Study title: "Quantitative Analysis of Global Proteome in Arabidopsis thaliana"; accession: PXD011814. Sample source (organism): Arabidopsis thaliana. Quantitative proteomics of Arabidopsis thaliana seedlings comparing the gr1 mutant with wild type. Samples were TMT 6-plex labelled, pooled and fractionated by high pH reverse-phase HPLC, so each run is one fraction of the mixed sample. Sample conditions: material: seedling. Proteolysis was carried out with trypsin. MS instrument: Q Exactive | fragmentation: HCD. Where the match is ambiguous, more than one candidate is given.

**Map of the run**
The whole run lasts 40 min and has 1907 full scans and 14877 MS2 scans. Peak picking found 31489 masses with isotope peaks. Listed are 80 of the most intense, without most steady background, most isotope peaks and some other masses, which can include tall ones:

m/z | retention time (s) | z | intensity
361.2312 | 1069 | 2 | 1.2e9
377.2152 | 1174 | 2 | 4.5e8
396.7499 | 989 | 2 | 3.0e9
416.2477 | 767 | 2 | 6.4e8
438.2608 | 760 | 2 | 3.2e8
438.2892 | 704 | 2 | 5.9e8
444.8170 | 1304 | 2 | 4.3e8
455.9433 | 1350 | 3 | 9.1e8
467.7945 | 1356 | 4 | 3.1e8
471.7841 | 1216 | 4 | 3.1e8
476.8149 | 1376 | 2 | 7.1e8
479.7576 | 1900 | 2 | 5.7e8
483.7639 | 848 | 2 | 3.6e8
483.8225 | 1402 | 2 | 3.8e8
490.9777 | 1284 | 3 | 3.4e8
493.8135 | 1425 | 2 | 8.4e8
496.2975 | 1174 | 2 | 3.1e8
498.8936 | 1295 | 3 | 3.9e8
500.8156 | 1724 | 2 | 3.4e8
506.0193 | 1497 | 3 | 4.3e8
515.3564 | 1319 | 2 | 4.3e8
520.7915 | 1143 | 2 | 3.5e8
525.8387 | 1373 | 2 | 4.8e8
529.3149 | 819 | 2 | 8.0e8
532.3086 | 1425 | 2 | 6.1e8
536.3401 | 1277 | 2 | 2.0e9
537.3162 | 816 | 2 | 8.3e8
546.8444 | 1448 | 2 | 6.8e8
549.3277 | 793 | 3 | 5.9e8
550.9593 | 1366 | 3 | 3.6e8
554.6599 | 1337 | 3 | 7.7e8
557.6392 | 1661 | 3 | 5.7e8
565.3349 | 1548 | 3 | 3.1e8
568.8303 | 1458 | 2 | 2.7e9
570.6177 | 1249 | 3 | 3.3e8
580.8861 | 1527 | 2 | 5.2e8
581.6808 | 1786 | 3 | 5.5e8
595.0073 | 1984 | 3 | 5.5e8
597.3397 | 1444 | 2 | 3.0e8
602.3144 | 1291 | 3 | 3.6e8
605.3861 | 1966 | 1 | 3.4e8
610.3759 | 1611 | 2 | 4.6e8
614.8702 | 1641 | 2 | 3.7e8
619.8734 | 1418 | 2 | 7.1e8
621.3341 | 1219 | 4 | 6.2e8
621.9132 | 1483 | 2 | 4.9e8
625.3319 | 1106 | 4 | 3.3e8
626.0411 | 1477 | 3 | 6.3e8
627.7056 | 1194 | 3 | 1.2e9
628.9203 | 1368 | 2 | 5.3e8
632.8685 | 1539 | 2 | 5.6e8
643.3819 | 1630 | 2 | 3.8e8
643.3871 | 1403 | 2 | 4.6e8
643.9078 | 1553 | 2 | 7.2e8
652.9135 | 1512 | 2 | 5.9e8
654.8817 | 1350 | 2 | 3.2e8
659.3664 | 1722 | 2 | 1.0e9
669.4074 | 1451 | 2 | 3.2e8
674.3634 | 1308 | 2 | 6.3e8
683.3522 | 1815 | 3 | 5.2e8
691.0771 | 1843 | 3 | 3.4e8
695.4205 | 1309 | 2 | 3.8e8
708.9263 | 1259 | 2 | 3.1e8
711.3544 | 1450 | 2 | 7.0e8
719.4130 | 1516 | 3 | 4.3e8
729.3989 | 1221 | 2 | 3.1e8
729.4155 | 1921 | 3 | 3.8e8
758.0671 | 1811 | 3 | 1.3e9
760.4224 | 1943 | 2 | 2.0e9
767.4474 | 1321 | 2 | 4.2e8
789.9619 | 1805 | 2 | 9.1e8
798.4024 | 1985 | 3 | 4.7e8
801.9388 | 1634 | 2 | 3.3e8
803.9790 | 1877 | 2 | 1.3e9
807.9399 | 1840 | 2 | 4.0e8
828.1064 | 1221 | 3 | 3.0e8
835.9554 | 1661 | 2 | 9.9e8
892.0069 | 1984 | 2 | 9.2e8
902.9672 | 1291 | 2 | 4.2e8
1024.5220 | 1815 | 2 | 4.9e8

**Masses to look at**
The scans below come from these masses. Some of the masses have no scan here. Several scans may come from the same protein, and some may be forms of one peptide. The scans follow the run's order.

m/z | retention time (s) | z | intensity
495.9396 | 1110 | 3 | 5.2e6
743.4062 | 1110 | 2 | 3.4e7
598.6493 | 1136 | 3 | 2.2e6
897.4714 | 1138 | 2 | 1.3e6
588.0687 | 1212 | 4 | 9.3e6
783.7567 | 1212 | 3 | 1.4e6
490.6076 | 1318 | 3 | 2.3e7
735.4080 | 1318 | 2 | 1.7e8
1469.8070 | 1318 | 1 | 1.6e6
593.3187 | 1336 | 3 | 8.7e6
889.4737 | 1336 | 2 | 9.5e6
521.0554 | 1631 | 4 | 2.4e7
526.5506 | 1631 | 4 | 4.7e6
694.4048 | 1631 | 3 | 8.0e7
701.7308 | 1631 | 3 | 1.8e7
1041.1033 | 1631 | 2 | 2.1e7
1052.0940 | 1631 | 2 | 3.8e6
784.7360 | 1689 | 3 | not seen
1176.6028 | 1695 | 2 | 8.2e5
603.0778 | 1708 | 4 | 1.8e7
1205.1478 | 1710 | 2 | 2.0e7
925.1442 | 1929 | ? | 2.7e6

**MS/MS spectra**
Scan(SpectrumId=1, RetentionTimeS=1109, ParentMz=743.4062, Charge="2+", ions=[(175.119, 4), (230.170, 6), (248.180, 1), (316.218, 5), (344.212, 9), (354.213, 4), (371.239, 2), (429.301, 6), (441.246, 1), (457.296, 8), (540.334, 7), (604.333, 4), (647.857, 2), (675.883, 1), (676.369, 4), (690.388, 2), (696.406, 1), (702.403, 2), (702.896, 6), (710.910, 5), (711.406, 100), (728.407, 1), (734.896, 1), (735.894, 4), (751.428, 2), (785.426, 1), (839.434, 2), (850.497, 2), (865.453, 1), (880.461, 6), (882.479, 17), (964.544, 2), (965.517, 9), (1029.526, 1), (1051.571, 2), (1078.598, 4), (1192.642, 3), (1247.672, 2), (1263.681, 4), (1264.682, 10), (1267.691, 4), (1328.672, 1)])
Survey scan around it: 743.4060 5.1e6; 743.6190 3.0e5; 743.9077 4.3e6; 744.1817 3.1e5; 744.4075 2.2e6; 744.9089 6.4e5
ID: [TMT6plex]-NLM[Oxidation]PGGVNSPVR, probability 0.99
Protein: Glutamate-1-semialdehyde 2,1-aminomutase 2, chloroplastic (GSA2, Q42522) (or a close relative)
Explained peaks:
y1 175.119
tag ion 230.170
a1 316.218
b1 344.212
y3-NH3 354.213
y3 371.239
a2 429.301
y4-NH3 441.246
b2 457.296
b3-CH4SO 540.334
b3 604.333
parent-CH4SO++ 711.406
y7 728.407
parent-NH3++ 734.896
b6-CH4SO 751.428
y8 785.426
b7-CH4SO 850.497
y9-NH3 865.453
y9 882.479
b8-CH4SO 964.544
y10-CH4SO 965.517
b9-CH4SO 1051.571
y11-CH4SO 1078.598

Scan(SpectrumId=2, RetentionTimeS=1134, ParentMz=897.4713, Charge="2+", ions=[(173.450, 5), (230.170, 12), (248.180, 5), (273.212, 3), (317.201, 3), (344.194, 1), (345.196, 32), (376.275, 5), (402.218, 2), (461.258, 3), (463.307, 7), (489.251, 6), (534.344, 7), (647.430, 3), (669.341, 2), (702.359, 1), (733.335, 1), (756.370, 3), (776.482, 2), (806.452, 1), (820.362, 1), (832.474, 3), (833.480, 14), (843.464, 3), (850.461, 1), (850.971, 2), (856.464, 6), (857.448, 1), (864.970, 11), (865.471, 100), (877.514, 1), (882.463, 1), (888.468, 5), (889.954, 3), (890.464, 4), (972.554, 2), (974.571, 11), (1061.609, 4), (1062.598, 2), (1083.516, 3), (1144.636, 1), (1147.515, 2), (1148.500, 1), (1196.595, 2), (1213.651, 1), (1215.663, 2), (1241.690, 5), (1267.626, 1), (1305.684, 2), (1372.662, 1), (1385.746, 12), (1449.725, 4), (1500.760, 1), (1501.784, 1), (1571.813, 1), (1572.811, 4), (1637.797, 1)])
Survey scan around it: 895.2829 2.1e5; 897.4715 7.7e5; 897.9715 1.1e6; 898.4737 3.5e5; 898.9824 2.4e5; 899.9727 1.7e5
ID: [TMT6plex]-N[Deamidated]GSPM[Oxidation]SPTEIASK[TMT6plex], probability 0.99
Protein: Flavone 3'-O-methyltransferase 1 (OMT1, Q9FK25)
Explained peaks:
tag ion 230.170
a1 317.201
b1 345.196
y1 376.275
b2 402.218
a3 461.258
y2 463.307
b3 489.251
y3 534.344
y4 647.430
b5-CH4SO 669.341
b5 733.335
b6-CH4SO 756.370
y5 776.482
b6 820.362
parent-CH4SO++ 865.471
y6 877.514
parent-H2O++ 888.468
y7 974.571
y8 1061.609
b9-CH4SO 1083.516
y9-CH4SO 1144.636
b9 1147.515
b10-CH4SO 1196.595
y10-CH4SO 1241.690
b11-CH4SO 1267.626
y10 1305.684
y12-CH4SO 1385.746
y12 1449.725

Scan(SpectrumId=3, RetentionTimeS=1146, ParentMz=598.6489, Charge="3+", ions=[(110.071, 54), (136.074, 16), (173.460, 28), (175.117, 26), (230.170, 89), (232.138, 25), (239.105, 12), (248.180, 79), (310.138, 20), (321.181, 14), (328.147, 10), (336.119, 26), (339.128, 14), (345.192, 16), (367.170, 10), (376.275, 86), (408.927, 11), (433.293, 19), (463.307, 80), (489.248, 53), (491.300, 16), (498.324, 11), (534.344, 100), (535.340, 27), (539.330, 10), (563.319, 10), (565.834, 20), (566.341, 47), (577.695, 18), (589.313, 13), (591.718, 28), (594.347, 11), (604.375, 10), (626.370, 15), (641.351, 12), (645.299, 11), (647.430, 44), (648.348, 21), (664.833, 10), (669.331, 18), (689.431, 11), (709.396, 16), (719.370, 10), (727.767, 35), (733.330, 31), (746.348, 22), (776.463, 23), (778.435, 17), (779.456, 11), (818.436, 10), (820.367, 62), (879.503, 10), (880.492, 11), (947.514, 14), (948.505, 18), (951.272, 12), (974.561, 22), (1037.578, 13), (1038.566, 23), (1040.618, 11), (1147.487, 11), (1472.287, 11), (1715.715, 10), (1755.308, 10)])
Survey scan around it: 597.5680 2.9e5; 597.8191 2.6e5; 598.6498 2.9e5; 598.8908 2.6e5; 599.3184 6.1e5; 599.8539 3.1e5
The same neutral mass as scan 2, at another charge and at about the same time. Shared peaks include that scan's b5, b6, y1, y2, y3, y4, y5 and y7.
ID: [TMT6plex]-N[Deamidated]GSPM[Oxidation]SPTEIASK[TMT6plex], probability 0.98
Protein: Flavone 3'-O-methyltransferase 1 (OMT1, Q9FK25)
Explained peaks:
tag ion 230.170
internal PTE-H2O 310.138
internal PTE 328.147
b1 345.192
y1 376.275
y2 463.307
b3 489.248
y3 534.344
y4 647.430
b5 733.330
y5 776.463
b6 820.367
y7 974.561

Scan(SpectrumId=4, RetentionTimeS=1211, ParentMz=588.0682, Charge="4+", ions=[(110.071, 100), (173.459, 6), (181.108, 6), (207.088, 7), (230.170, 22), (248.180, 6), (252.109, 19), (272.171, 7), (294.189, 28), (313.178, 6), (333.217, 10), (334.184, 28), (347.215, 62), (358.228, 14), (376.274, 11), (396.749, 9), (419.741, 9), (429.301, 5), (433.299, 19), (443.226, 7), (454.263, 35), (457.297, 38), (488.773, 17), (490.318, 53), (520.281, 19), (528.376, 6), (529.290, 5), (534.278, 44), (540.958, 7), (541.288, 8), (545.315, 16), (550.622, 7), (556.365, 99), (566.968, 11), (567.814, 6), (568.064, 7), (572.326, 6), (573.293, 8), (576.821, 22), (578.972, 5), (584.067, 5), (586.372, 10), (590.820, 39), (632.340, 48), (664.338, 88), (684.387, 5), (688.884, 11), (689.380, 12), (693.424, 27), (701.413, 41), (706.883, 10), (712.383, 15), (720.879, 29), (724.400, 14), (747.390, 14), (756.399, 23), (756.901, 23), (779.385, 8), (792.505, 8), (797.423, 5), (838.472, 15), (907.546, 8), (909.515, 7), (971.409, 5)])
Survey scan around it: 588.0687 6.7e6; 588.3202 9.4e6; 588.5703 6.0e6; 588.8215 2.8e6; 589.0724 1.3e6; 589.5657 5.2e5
ID: [TMT6plex]-QVVHVDC[Carbamidomethyl]IM[Oxidation]LAHNPGGK[TMT6plex], probability 0.99
Protein: Flavone 3'-O-methyltransferase 1 (OMT1, Q9FK25)
Explained peaks:
imm(H) 110.071
tag ion 230.170
internal HN 252.109
y4++ 294.189
b4++ 347.215
b1 358.228
y1 376.274
b5++ 396.749
y6++ 419.741
a2 429.301
y2 433.299
b6++ 454.263
b2 457.297
y3 490.318
b7++ 534.278
b3 556.365
b8++ 590.820
b9++ 664.338
y5-NH3 684.387
b4 693.424
y5 701.413
b10++ 720.879
b11-H2O++ 747.390
b11++ 756.399
b11++ isotope 756.901
y12++ 779.385
y6 838.472
y7 909.515

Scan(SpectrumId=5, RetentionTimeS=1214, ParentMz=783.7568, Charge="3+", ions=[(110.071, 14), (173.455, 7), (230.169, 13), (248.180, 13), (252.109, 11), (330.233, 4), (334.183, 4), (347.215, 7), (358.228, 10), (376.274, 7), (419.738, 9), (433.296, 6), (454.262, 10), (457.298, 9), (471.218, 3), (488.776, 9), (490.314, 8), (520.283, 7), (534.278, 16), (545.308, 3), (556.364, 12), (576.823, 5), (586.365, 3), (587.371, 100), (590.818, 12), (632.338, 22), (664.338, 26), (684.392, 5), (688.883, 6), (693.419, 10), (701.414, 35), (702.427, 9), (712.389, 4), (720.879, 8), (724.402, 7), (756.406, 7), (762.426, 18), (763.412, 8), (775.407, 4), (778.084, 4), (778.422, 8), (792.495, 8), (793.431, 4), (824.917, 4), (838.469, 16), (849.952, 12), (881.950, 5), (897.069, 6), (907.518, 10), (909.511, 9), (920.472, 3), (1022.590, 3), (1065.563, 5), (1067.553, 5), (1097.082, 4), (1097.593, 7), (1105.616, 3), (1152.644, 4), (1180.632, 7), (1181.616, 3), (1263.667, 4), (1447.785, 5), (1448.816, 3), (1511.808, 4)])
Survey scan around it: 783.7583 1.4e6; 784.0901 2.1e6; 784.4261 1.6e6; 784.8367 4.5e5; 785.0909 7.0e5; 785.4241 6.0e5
The same neutral mass as scan 4, in a different charge state and at about the same time. Recurring here: scan 4's b11++, y1, y2, y3, y5, y6, y6++ and y7.
ID: [TMT6plex]-QVVHVDC[Carbamidomethyl]IM[Oxidation]LAHNPGGK[TMT6plex], probability 0.99
Protein: Flavone 3'-O-methyltransferase 1 (OMT1, Q9FK25)
Explained peaks:
imm(H) 110.071
tag ion 230.169
internal HN 252.109
a1 330.233
b4++ 347.215
b1 358.228
y1 376.274
y6++ 419.738
y2 433.296
b6++ 454.262
b2 457.298
y3 490.314
b7++ 534.278
b3 556.364
y4 587.371
b8++ 590.818
b9++ 664.338
y5-NH3 684.392
b4 693.419
y5 701.414
b10++ 720.879
b11++ 756.406
parent-CH4SO+++ 762.426
parent-NH3+++ 778.084
parent-NH3+++ isotope 778.422
b5 792.495
b12++ 824.917
y6 838.469
b13++ 881.950
b6 907.518
y7 909.511
y8 1022.590
b7 1067.553
a8 1152.644
b8 1180.632
b9-CH4SO 1263.667
b11-CH4SO 1447.785

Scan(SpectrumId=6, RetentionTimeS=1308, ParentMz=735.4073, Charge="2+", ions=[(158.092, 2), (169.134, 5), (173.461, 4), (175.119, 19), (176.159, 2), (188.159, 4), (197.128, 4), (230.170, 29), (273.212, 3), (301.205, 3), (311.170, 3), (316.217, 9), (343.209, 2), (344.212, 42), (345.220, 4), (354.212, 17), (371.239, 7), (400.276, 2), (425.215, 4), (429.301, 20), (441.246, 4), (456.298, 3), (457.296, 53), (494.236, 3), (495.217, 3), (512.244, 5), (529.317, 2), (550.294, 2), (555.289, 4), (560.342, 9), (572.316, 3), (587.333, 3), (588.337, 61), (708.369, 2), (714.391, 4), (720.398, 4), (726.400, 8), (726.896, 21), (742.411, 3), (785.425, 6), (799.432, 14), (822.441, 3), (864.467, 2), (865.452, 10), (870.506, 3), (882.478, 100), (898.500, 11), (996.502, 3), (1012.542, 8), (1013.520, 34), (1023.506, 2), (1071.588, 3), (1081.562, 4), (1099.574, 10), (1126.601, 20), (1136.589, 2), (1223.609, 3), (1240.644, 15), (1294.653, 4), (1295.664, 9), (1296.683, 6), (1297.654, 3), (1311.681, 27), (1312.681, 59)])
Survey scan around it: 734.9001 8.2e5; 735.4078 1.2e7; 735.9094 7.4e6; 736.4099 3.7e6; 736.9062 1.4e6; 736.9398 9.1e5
Against scan 1, this peptide measures about 16.00 Da lighter. Shared peaks include scan 1's b1, b2, y1, y3, y8 and y9. Shifted by that mass: scan 1's b3 to 588.337.
ID: [TMT6plex]-NLMPGGVNSPVR, probability 0.99
Protein: Glutamate-1-semialdehyde 2,1-aminomutase 2, chloroplastic (GSA2, Q42522) (or a close relative)
Explained peaks:
y1-NH3 158.092
internal PV-CO 169.134
y1 175.119
internal PV 197.128
tag ion 230.170
internal PGGV 311.170
a1 316.217
b1 344.212
y3-NH3 354.212
y3 371.239
internal PGGVN 425.215
a2 429.301
y4-NH3 441.246
b2 457.296
internal PGGVNS 512.244
y5-NH3 555.289
a3 560.342
y5 572.316
b3 588.337
parent-H2O++ 726.400
parent-NH3++ 726.896
b5 742.411
y8 785.425
b6 799.432
y9-H2O 864.467
y9-NH3 865.452
a7 870.506
y9 882.478
b7 898.500
b8 1012.542
y10 1013.520
b9-H2O 1081.562
b9 1099.574
y11 1126.601

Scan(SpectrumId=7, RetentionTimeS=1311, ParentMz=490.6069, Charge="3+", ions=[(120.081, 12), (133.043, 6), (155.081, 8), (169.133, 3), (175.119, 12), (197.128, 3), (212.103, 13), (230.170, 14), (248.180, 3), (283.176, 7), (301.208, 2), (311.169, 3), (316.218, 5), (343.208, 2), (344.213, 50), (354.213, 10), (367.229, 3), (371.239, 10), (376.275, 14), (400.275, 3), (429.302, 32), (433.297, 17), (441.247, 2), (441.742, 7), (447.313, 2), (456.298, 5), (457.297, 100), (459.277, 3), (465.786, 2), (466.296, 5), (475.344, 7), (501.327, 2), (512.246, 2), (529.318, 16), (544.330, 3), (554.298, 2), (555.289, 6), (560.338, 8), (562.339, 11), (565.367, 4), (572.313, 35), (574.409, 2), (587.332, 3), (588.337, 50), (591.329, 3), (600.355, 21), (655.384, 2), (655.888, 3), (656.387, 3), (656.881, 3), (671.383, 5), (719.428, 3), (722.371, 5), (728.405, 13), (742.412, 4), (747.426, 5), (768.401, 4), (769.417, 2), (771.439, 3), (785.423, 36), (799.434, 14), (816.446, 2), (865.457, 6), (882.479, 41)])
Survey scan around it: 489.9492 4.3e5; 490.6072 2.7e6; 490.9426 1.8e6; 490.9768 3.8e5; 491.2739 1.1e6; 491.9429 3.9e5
Same neutral mass as scan 6, in a different charge state and at about the same time. Shared peaks include scan 6's b3, b5, b6, y1, y3, y5, y8 and y9.
ID: [TMT6plex]-NLMPGGVNSPVR, probability 0.99
Protein: Glutamate-1-semialdehyde 2,1-aminomutase 2, chloroplastic (GSA2, Q42522) (or a close relative)
Explained peaks:
internal PG 155.081
internal PV-CO 169.133
y1 175.119
internal PV 197.128
internal PGG 212.103
tag ion 230.170
internal PGGV 311.169
a1 316.218
b1 344.213
y3-NH3 354.213
y3 371.239
a2 429.302
y4-NH3 441.247
y9++ 441.742
b2 457.297
internal PGGVNS 512.246
y5-H2O 554.298
y5-NH3 555.289
a3 560.338
y5 572.313
b3 588.337
y6 671.383
y7 728.405
b5 742.412
y8-NH3 768.401
a6 771.439
y8 785.423
b6 799.434
y9-NH3 865.457
y9 882.479

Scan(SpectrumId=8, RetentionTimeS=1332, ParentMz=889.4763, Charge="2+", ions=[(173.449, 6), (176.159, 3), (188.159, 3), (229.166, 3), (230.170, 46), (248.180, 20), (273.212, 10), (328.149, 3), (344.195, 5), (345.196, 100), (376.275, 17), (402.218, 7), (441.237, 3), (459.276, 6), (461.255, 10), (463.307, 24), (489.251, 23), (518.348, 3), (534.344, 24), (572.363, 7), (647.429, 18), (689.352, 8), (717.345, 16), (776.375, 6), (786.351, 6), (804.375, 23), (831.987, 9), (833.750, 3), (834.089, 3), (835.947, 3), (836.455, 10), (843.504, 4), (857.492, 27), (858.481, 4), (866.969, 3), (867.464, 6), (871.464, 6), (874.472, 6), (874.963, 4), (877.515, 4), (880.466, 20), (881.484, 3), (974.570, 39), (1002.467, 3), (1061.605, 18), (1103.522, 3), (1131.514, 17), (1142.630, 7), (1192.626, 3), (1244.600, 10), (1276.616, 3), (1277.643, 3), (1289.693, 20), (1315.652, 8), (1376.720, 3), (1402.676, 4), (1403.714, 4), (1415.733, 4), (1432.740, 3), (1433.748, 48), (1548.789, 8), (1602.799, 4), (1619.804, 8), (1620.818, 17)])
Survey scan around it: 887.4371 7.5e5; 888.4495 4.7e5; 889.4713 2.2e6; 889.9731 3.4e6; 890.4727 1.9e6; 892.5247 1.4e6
Against scan 3, the neutral mass is about 15.99 Da lighter. Shared peaks include that scan's b1, b3, y1, y2, y3, y4 and y7. Moved by the same mass: that scan's b5 to 717.345, b6 to 804.375.
ID: [TMT6plex]-N[Deamidated]GSPMSPTEIASK[TMT6plex], probability 0.99
Protein: Flavone 3'-O-methyltransferase 1 (OMT1, Q9FK25)
Explained peaks:
tag ion 230.170
internal PTE 328.149
b1 345.196
y1 376.275
b2 402.218
internal PTEI 441.237
a3 461.255
y2 463.307
b3 489.251
y3 534.344
y4 647.429
a5 689.352
b5 717.345
a6 776.375
b6 804.375
y6 877.515
parent-H2O++ 880.466
y7 974.570
b8 1002.467
y8 1061.605
a9 1103.522
b9 1131.514
b10 1244.600
y10 1289.693
b11 1315.652
y11 1376.720
b12 1402.676
y12-H2O 1415.733
y12 1433.748

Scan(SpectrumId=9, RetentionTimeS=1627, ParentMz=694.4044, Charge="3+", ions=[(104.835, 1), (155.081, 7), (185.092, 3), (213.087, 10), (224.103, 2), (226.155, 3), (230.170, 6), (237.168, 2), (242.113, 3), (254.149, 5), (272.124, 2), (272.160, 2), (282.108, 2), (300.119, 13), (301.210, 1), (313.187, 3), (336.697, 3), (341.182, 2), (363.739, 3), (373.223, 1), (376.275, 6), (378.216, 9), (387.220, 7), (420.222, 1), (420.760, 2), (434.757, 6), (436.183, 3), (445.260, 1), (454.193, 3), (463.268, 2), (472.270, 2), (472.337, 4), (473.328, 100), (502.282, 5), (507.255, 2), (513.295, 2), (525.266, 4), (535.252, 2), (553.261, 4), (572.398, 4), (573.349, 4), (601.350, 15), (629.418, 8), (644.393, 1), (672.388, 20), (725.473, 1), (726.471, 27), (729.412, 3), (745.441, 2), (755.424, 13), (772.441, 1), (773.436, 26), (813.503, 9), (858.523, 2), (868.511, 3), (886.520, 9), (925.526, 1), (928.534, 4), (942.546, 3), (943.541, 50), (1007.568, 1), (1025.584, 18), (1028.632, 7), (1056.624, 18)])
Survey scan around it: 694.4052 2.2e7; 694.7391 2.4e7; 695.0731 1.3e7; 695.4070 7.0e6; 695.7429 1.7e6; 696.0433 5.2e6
ID: [TMT6plex]-AGSGVATLGLPDSPGVPK[TMT6plex], probability 0.99
Protein: Glutamate-1-semialdehyde 2,1-aminomutase 2, chloroplastic (GSA2, Q42522) (or a close relative)
Explained peaks:
internal PG 155.081
internal SP 185.092
internal PD 213.087
internal SPG-H2O 224.103
tag ion 230.170
y2++ 237.168
internal SPG 242.113
internal PGV 254.149
internal VAT 272.160
internal PDS-H2O 282.108
internal PDS 300.119
b1 301.210
internal SPGV 341.182
y5++ 363.739
y1 376.275
b3 445.260
internal PDSPG 454.193
y2 473.328
b4 502.282
y8++ 513.295
internal PDSPGV 553.261
y3 572.398
b5 601.350
y4 629.418
a6 644.393
b6 672.388
y5 726.471
a7 745.441
b7-H2O 755.424
b7 773.436
y6 813.503
a8 858.523
b8-H2O 868.511
b8 886.520
b9-H2O 925.526
y7 928.534
b9 943.541
y8-H2O 1007.568
y8 1025.584
a10 1028.632
b10 1056.624

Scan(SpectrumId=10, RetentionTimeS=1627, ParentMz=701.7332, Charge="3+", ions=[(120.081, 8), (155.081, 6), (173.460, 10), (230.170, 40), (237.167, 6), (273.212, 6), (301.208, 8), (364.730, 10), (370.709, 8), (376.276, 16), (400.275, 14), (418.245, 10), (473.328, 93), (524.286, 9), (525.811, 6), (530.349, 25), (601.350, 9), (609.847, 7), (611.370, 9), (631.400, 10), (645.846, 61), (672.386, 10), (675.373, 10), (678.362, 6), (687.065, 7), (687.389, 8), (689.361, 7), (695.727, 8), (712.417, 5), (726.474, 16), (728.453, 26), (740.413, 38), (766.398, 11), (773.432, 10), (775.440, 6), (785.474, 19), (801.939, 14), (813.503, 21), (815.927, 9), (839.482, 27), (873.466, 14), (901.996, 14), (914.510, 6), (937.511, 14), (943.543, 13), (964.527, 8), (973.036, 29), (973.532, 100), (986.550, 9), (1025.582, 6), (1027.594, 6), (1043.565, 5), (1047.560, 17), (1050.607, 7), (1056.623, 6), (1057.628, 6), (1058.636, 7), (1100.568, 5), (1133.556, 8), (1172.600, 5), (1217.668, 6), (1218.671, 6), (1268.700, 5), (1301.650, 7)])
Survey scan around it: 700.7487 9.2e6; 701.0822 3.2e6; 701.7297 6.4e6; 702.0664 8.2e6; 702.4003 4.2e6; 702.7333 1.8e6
Against scan 9, the neutral mass is about 21.99 Da heavier. The peaks in common include scan 9's b7, b9, b10, y1, y2, y2++, y5 and y6. Shifted by that mass, divided by the ion's charge: scan 9's y8 to 1047.560, y8++ to 524.286.
ID: [TMT6plex]-AGSGVATLGLPDSPGVPK[TMT6plex] plus a sodium ion in place of a proton (+21.982 Da), site not determined, probability 0.90
Protein: Glutamate-1-semialdehyde 2,1-aminomutase 2, chloroplastic (GSA2, Q42522) (or a close relative)
Explained peaks:
tag ion 230.170
y2++ 237.167
a1 273.212
b1 301.208
y1 376.276
y2 473.328
y8++ 524.286
b5 601.350
b6 672.386
parent-H2O+++ 695.727
y5 726.474
b7 773.432
y6 813.503
y17++ 901.996
b9 943.543
y8 1047.560
b10 1056.623
b10 isotope 1057.628
b10 2nd isotope 1058.636
y10 1217.668
y10 isotope 1218.671

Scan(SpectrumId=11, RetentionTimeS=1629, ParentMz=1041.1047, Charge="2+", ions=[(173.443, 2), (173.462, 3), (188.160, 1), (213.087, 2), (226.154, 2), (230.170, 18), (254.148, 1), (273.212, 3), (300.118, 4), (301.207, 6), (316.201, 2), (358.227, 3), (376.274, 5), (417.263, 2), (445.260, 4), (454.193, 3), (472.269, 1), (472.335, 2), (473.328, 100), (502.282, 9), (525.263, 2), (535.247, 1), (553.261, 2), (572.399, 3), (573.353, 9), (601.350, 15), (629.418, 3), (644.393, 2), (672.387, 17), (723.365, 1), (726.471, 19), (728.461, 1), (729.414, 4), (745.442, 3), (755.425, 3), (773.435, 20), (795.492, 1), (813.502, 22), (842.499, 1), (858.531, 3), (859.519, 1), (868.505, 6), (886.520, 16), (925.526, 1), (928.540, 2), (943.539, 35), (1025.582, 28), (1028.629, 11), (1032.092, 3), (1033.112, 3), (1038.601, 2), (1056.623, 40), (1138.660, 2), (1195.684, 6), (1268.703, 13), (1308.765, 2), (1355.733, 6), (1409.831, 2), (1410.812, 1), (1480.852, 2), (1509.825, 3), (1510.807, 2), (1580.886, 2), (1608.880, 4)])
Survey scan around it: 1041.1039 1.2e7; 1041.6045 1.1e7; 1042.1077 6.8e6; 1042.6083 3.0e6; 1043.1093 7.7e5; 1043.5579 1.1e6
The same neutral mass as scan 9, at another charge and at about the same time. Shared peaks include that scan's b10, y1, y2, y3, y4, y5, y6 and y8.
ID: [TMT6plex]-AGSGVATLGLPDSPGVPK[TMT6plex], probability 0.99
Protein: Glutamate-1-semialdehyde 2,1-aminomutase 2, chloroplastic (GSA2, Q42522) (or a close relative)
Explained peaks:
internal PD 213.087
tag ion 230.170
internal PGV 254.148
a1 273.212
internal PDS 300.118
b1 301.207
b2 358.227
y1 376.274
a3 417.263
b3 445.260
internal PDSPG 454.193
y2 473.328
b4 502.282
internal PDSPGV 553.261
y3 572.399
a5 573.353
b5 601.350
y4 629.418
a6 644.393
b6 672.387
y5 726.471
a7 745.442
b7-H2O 755.425
b7 773.435
y6-H2O 795.492
y6 813.502
b8-H2O 868.505
b8 886.520
b9-H2O 925.526
b9 943.539
y8 1025.582
a10 1028.629
parent-H2O++ 1032.092
b10 1056.623
y9 1138.660
y10 1195.684
b12 1268.703
y11 1308.765
b13 1355.733
y12 1409.831
y13 1480.852
a16 1580.886
b16 1608.880

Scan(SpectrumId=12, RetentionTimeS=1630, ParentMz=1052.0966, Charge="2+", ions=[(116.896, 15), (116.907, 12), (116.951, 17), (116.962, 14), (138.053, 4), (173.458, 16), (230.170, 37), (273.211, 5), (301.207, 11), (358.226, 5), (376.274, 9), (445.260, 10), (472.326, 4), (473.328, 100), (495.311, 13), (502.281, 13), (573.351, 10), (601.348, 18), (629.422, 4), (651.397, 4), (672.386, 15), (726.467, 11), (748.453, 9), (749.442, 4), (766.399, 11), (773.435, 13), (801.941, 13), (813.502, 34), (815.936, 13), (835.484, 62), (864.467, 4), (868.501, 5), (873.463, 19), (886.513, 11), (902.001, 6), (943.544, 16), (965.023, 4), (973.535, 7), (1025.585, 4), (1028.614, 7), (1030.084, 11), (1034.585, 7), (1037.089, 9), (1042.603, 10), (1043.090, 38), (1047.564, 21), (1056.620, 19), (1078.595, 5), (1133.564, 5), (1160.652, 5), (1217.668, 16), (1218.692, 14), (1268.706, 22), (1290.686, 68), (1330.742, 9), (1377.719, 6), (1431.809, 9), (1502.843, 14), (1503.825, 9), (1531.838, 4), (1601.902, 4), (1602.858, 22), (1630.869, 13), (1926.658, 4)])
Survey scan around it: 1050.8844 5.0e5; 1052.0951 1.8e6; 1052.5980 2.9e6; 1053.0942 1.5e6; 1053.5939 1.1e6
Same neutral mass as scan 10, in a different charge state and at about the same time. The peaks in common include scan 10's b10, y1, y2, y5, y6, y8, y10 and y17++.
ID: [TMT6plex]-AGSGVATLGLPDSPGVPK[TMT6plex], carrying a sodium ion in place of a proton (+21.982 Da) at an undetermined site, probability 0.90
Protein: Glutamate-1-semialdehyde 2,1-aminomutase 2, chloroplastic (GSA2, Q42522) (or a close relative)
Explained peaks:
tag ion 230.170
a1 273.211
b1 301.207
b2 358.226
y1 376.274
b3 445.260
y2 473.328
b4 502.281
a5 573.351
b5 601.348
y4 629.422
b6 672.386
y5 726.467
b7 773.435
y6 813.502
y16-H2O++ 864.467
b8-H2O 868.501
b8 886.513
y17++ 902.001
b9 943.544
parent-H2O++ 1043.090
y8 1047.564
b10 1056.620
y9 1160.652
y10 1217.668
b12 1290.686
y11 1330.742
b13 1377.719
y12 1431.809
y13 1502.843
y14 1601.902
a16 1602.858
b16 1630.869

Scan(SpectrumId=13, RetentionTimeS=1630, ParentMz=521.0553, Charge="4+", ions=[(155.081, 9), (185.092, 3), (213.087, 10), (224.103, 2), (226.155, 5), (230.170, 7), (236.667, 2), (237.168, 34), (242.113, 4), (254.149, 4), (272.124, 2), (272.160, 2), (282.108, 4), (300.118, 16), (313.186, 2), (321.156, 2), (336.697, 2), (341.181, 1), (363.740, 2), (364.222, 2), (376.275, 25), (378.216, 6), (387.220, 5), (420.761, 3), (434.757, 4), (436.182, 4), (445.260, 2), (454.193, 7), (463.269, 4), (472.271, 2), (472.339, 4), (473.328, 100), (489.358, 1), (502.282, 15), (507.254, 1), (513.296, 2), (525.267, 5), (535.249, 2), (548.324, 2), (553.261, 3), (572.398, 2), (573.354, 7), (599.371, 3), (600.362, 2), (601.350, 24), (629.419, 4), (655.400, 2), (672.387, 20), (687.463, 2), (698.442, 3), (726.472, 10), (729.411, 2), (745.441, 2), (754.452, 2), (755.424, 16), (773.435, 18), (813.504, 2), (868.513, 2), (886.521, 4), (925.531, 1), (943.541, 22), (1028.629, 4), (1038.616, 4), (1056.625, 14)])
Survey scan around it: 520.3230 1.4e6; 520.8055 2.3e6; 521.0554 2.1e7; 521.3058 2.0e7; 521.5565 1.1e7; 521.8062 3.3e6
The same neutral mass as scan 9, in a different charge state and at about the same time. Shared peaks include scan 9's y2, y2++, y3, y4, y5, y5++, y6 and y8++.
ID: [TMT6plex]-AGSGVATLGLPDSPGVPK[TMT6plex], probability 0.99
Protein: Glutamate-1-semialdehyde 2,1-aminomutase 2, chloroplastic (GSA2, Q42522) (or a close relative)
Explained peaks:
internal PG 155.081
internal SP 185.092
internal PD 213.087
internal SPG-H2O 224.103
tag ion 230.170
y2++ 237.168
internal SPG 242.113
internal PGV 254.149
internal VAT 272.160
internal PDS-H2O 282.108
internal PDS 300.118
internal SPGV 341.181
y5++ 363.740
y1 376.275
b3 445.260
internal PDSPG 454.193
y2 473.328
b4 502.282
y8++ 513.296
internal PDSPGV 553.261
y3 572.398
a5 573.354
b5 601.350
y4 629.419
b6 672.387
y5 726.472
a7 745.441
b7-H2O 755.424
b7 773.435
y6 813.504
b8-H2O 868.513
b8 886.521
b9-H2O 925.531
b9 943.541
a10 1028.629
b10-H2O 1038.616
b10 1056.625

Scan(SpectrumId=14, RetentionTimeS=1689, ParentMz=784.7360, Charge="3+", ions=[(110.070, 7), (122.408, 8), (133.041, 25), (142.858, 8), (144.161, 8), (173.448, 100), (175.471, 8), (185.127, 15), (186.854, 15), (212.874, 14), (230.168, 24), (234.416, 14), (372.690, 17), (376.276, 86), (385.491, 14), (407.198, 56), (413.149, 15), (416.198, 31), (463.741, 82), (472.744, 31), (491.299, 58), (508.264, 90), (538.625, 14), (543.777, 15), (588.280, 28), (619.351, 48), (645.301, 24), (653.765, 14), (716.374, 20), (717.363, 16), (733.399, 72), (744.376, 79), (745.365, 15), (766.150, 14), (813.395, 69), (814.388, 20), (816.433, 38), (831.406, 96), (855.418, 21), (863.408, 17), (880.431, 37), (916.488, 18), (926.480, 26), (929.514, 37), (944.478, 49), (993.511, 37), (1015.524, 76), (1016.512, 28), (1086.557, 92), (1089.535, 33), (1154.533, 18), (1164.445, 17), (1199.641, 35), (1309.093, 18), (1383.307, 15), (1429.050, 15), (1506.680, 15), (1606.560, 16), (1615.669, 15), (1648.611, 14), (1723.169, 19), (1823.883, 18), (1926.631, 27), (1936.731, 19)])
ID: [TMT6plex]-NEDGVSIAALC[Carbamidomethyl]LM[Oxidation]NQDK[TMT6plex], probability 0.99
Protein: Flavone 3'-O-methyltransferase 1 (OMT1, Q9FK25)
Explained peaks:
imm(C(cam)) 133.041
internal IA 185.127
tag ion 230.168
y1 376.276
y2 491.299
b3 588.280
y3 619.351
b4 645.301
y4-NH3 716.374
y4 733.399
b5 744.376
b6-H2O 813.395
b6-NH3 814.388
y5-CH4SO 816.433
b6 831.406
y5-NH3 863.408
y5 880.431
a7 916.488
b7-H2O 926.480
y6-CH4SO 929.514
b7 944.478
y6 993.511
b8 1015.524
b9 1086.557
b10 1199.641

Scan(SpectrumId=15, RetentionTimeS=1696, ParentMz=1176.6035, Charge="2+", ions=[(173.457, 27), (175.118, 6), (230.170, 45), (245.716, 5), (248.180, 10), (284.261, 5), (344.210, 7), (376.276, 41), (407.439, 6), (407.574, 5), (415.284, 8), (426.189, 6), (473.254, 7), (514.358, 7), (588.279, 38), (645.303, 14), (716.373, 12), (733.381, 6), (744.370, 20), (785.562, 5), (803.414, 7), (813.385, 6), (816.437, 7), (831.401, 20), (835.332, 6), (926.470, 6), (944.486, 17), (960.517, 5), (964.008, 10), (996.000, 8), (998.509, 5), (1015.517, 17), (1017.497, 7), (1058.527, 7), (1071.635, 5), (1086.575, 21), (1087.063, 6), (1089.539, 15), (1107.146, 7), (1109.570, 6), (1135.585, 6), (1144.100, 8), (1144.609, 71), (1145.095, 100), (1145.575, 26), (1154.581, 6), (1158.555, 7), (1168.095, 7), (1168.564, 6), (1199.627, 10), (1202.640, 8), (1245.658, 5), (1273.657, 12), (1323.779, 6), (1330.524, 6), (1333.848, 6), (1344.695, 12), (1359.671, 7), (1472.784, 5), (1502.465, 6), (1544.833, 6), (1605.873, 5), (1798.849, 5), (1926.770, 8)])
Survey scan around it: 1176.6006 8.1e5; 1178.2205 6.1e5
Same neutral mass as scan 14, in a different charge state and at about the same time. Shared peaks include that scan's b4, b5, b6, b7, b8, b9, b10 and y1.
ID: [TMT6plex]-NEDGVSIAALC[Carbamidomethyl]LM[Oxidation]NQDK[TMT6plex], probability 0.99
Protein: Flavone 3'-O-methyltransferase 1 (OMT1, Q9FK25)
Explained peaks:
tag ion 230.170
b1 344.210
y1 376.276
b2 473.254
b3 588.279
b4 645.303
y4-NH3 716.373
b5 744.370
b6-H2O 813.385
y5-CH4SO 816.437
b6 831.401
b7-H2O 926.470
b7 944.486
y16-H2O++ 996.000
b8-NH3 998.509
b8 1015.517
b9 1086.575
parent-NH3++ 1168.095
b10 1199.627
y8-CH4SO 1202.640
b11 1359.671
y12-CH4SO 1544.833

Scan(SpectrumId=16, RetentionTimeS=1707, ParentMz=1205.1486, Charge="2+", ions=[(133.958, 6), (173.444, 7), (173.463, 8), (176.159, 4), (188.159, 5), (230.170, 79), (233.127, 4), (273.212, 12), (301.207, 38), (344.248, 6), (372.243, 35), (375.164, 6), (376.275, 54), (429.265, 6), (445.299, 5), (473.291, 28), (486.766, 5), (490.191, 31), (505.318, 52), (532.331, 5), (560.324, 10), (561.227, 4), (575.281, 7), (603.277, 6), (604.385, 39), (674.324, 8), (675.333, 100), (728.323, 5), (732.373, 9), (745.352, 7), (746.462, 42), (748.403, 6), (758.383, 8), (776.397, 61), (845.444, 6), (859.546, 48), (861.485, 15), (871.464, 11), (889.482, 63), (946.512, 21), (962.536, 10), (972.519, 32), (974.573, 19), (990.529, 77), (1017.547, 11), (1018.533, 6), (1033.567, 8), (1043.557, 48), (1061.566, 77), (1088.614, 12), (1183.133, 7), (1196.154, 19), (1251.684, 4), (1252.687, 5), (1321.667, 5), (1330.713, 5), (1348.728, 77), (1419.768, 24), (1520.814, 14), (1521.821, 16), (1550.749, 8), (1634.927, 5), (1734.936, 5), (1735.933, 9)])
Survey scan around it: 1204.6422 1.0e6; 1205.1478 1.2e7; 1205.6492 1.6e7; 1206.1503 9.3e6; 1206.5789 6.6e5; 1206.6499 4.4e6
ID: [TMT6plex]-AATSDTLTAPYNDIAAVEK[TMT6plex], probability 0.99
Protein: Glutamate-1-semialdehyde 2,1-aminomutase 2, chloroplastic (GSA2, Q42522)
Explained peaks:
tag ion 230.170
a1 273.212
b1 301.207
a2 344.248
b2 372.243
internal PYN 375.164
y1 376.275
a3 445.299
b3 473.291
internal PYND 490.191
y2 505.318
a4 532.331
b4 560.324
internal PYNDI 603.277
y3 604.385
y5 746.462
a6 748.403
b6-H2O 758.383
b6 776.397
y6 859.546
a7 861.485
b7-H2O 871.464
b7 889.482
a8 962.536
b8-H2O 972.519
y7 974.573
b8 990.529
a9 1033.567
b9-H2O 1043.557
b9 1061.566
y8 1088.614
y9 1251.684
y9 isotope 1252.687
y10-H2O 1330.713
y10 1348.728
y11 1419.768
y12 1520.814
y12 isotope 1521.821
b13 1550.749
y14 1734.936
y14 isotope 1735.933

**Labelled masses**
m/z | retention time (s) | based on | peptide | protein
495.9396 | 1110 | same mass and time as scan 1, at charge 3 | [TMT6plex]-NLM[Oxidation]PGGVNSPVR | GSA2 (or a close relative)
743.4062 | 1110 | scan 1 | [TMT6plex]-NLM[Oxidation]PGGVNSPVR | GSA2 (or a close relative)
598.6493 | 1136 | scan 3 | [TMT6plex]-N[Deamidated]GSPM[Oxidation]SPTEIASK[TMT6plex] | OMT1
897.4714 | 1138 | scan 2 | [TMT6plex]-N[Deamidated]GSPM[Oxidation]SPTEIASK[TMT6plex] | OMT1
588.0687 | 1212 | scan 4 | [TMT6plex]-QVVHVDC[Carbamidomethyl]IM[Oxidation]LAHNPGGK[TMT6plex] | OMT1
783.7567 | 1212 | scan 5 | [TMT6plex]-QVVHVDC[Carbamidomethyl]IM[Oxidation]LAHNPGGK[TMT6plex] | OMT1
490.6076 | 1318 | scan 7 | [TMT6plex]-NLMPGGVNSPVR | GSA2 (or a close relative)
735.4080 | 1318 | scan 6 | [TMT6plex]-NLMPGGVNSPVR | GSA2 (or a close relative)
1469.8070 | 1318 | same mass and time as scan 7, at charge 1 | [TMT6plex]-NLMPGGVNSPVR | GSA2 (or a close relative)
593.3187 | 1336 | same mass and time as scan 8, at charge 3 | [TMT6plex]-N[Deamidated]GSPMSPTEIASK[TMT6plex] | OMT1
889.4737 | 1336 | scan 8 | [TMT6plex]-N[Deamidated]GSPMSPTEIASK[TMT6plex] | OMT1
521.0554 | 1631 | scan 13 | [TMT6plex]-AGSGVATLGLPDSPGVPK[TMT6plex] | GSA2 (or a close relative)
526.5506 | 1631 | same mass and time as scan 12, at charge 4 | [TMT6plex]-AGSGVATLGLPDSPGVPK[TMT6plex], carrying a sodium ion in place of a proton (+21.982 Da) at an undetermined site | GSA2 (or a close relative)
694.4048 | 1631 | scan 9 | [TMT6plex]-AGSGVATLGLPDSPGVPK[TMT6plex] | GSA2 (or a close relative)
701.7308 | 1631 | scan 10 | [TMT6plex]-AGSGVATLGLPDSPGVPK[TMT6plex] plus a sodium ion in place of a proton (+21.982 Da), site not determined | GSA2 (or a close relative)
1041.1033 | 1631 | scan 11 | [TMT6plex]-AGSGVATLGLPDSPGVPK[TMT6plex] | GSA2 (or a close relative)
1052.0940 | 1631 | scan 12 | [TMT6plex]-AGSGVATLGLPDSPGVPK[TMT6plex] with a sodium ion in place of a proton (+21.982 Da); the site is not settled | GSA2 (or a close relative)
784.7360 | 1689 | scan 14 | [TMT6plex]-NEDGVSIAALC[Carbamidomethyl]LM[Oxidation]NQDK[TMT6plex] | OMT1
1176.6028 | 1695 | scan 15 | [TMT6plex]-NEDGVSIAALC[Carbamidomethyl]LM[Oxidation]NQDK[TMT6plex] | OMT1
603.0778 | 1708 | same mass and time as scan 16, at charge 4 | [TMT6plex]-AATSDTLTAPYNDIAAVEK[TMT6plex] | GSA2
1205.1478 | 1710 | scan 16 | [TMT6plex]-AATSDTLTAPYNDIAAVEK[TMT6plex] | GSA2
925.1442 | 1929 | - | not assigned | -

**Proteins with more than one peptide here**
- Scans 1, 6, 7, 9, 10, 11, 12, 13 and 16: 3 peptides of Glutamate-1-semialdehyde 2,1-aminomutase 2, chloroplastic (GSA2, Q42522). These scans cover residues 60-71 and 200-236 of its 472 residues. 2 of the peptides could also come from a close relative.
- Scans 2, 3, 4, 5, 8, 14 and 15: 3 peptides of Flavone 3'-O-methyltransferase 1 (OMT1, Q9FK25). These scans cover residues 51-63, 116-132 and 310-326 of its 363 residues.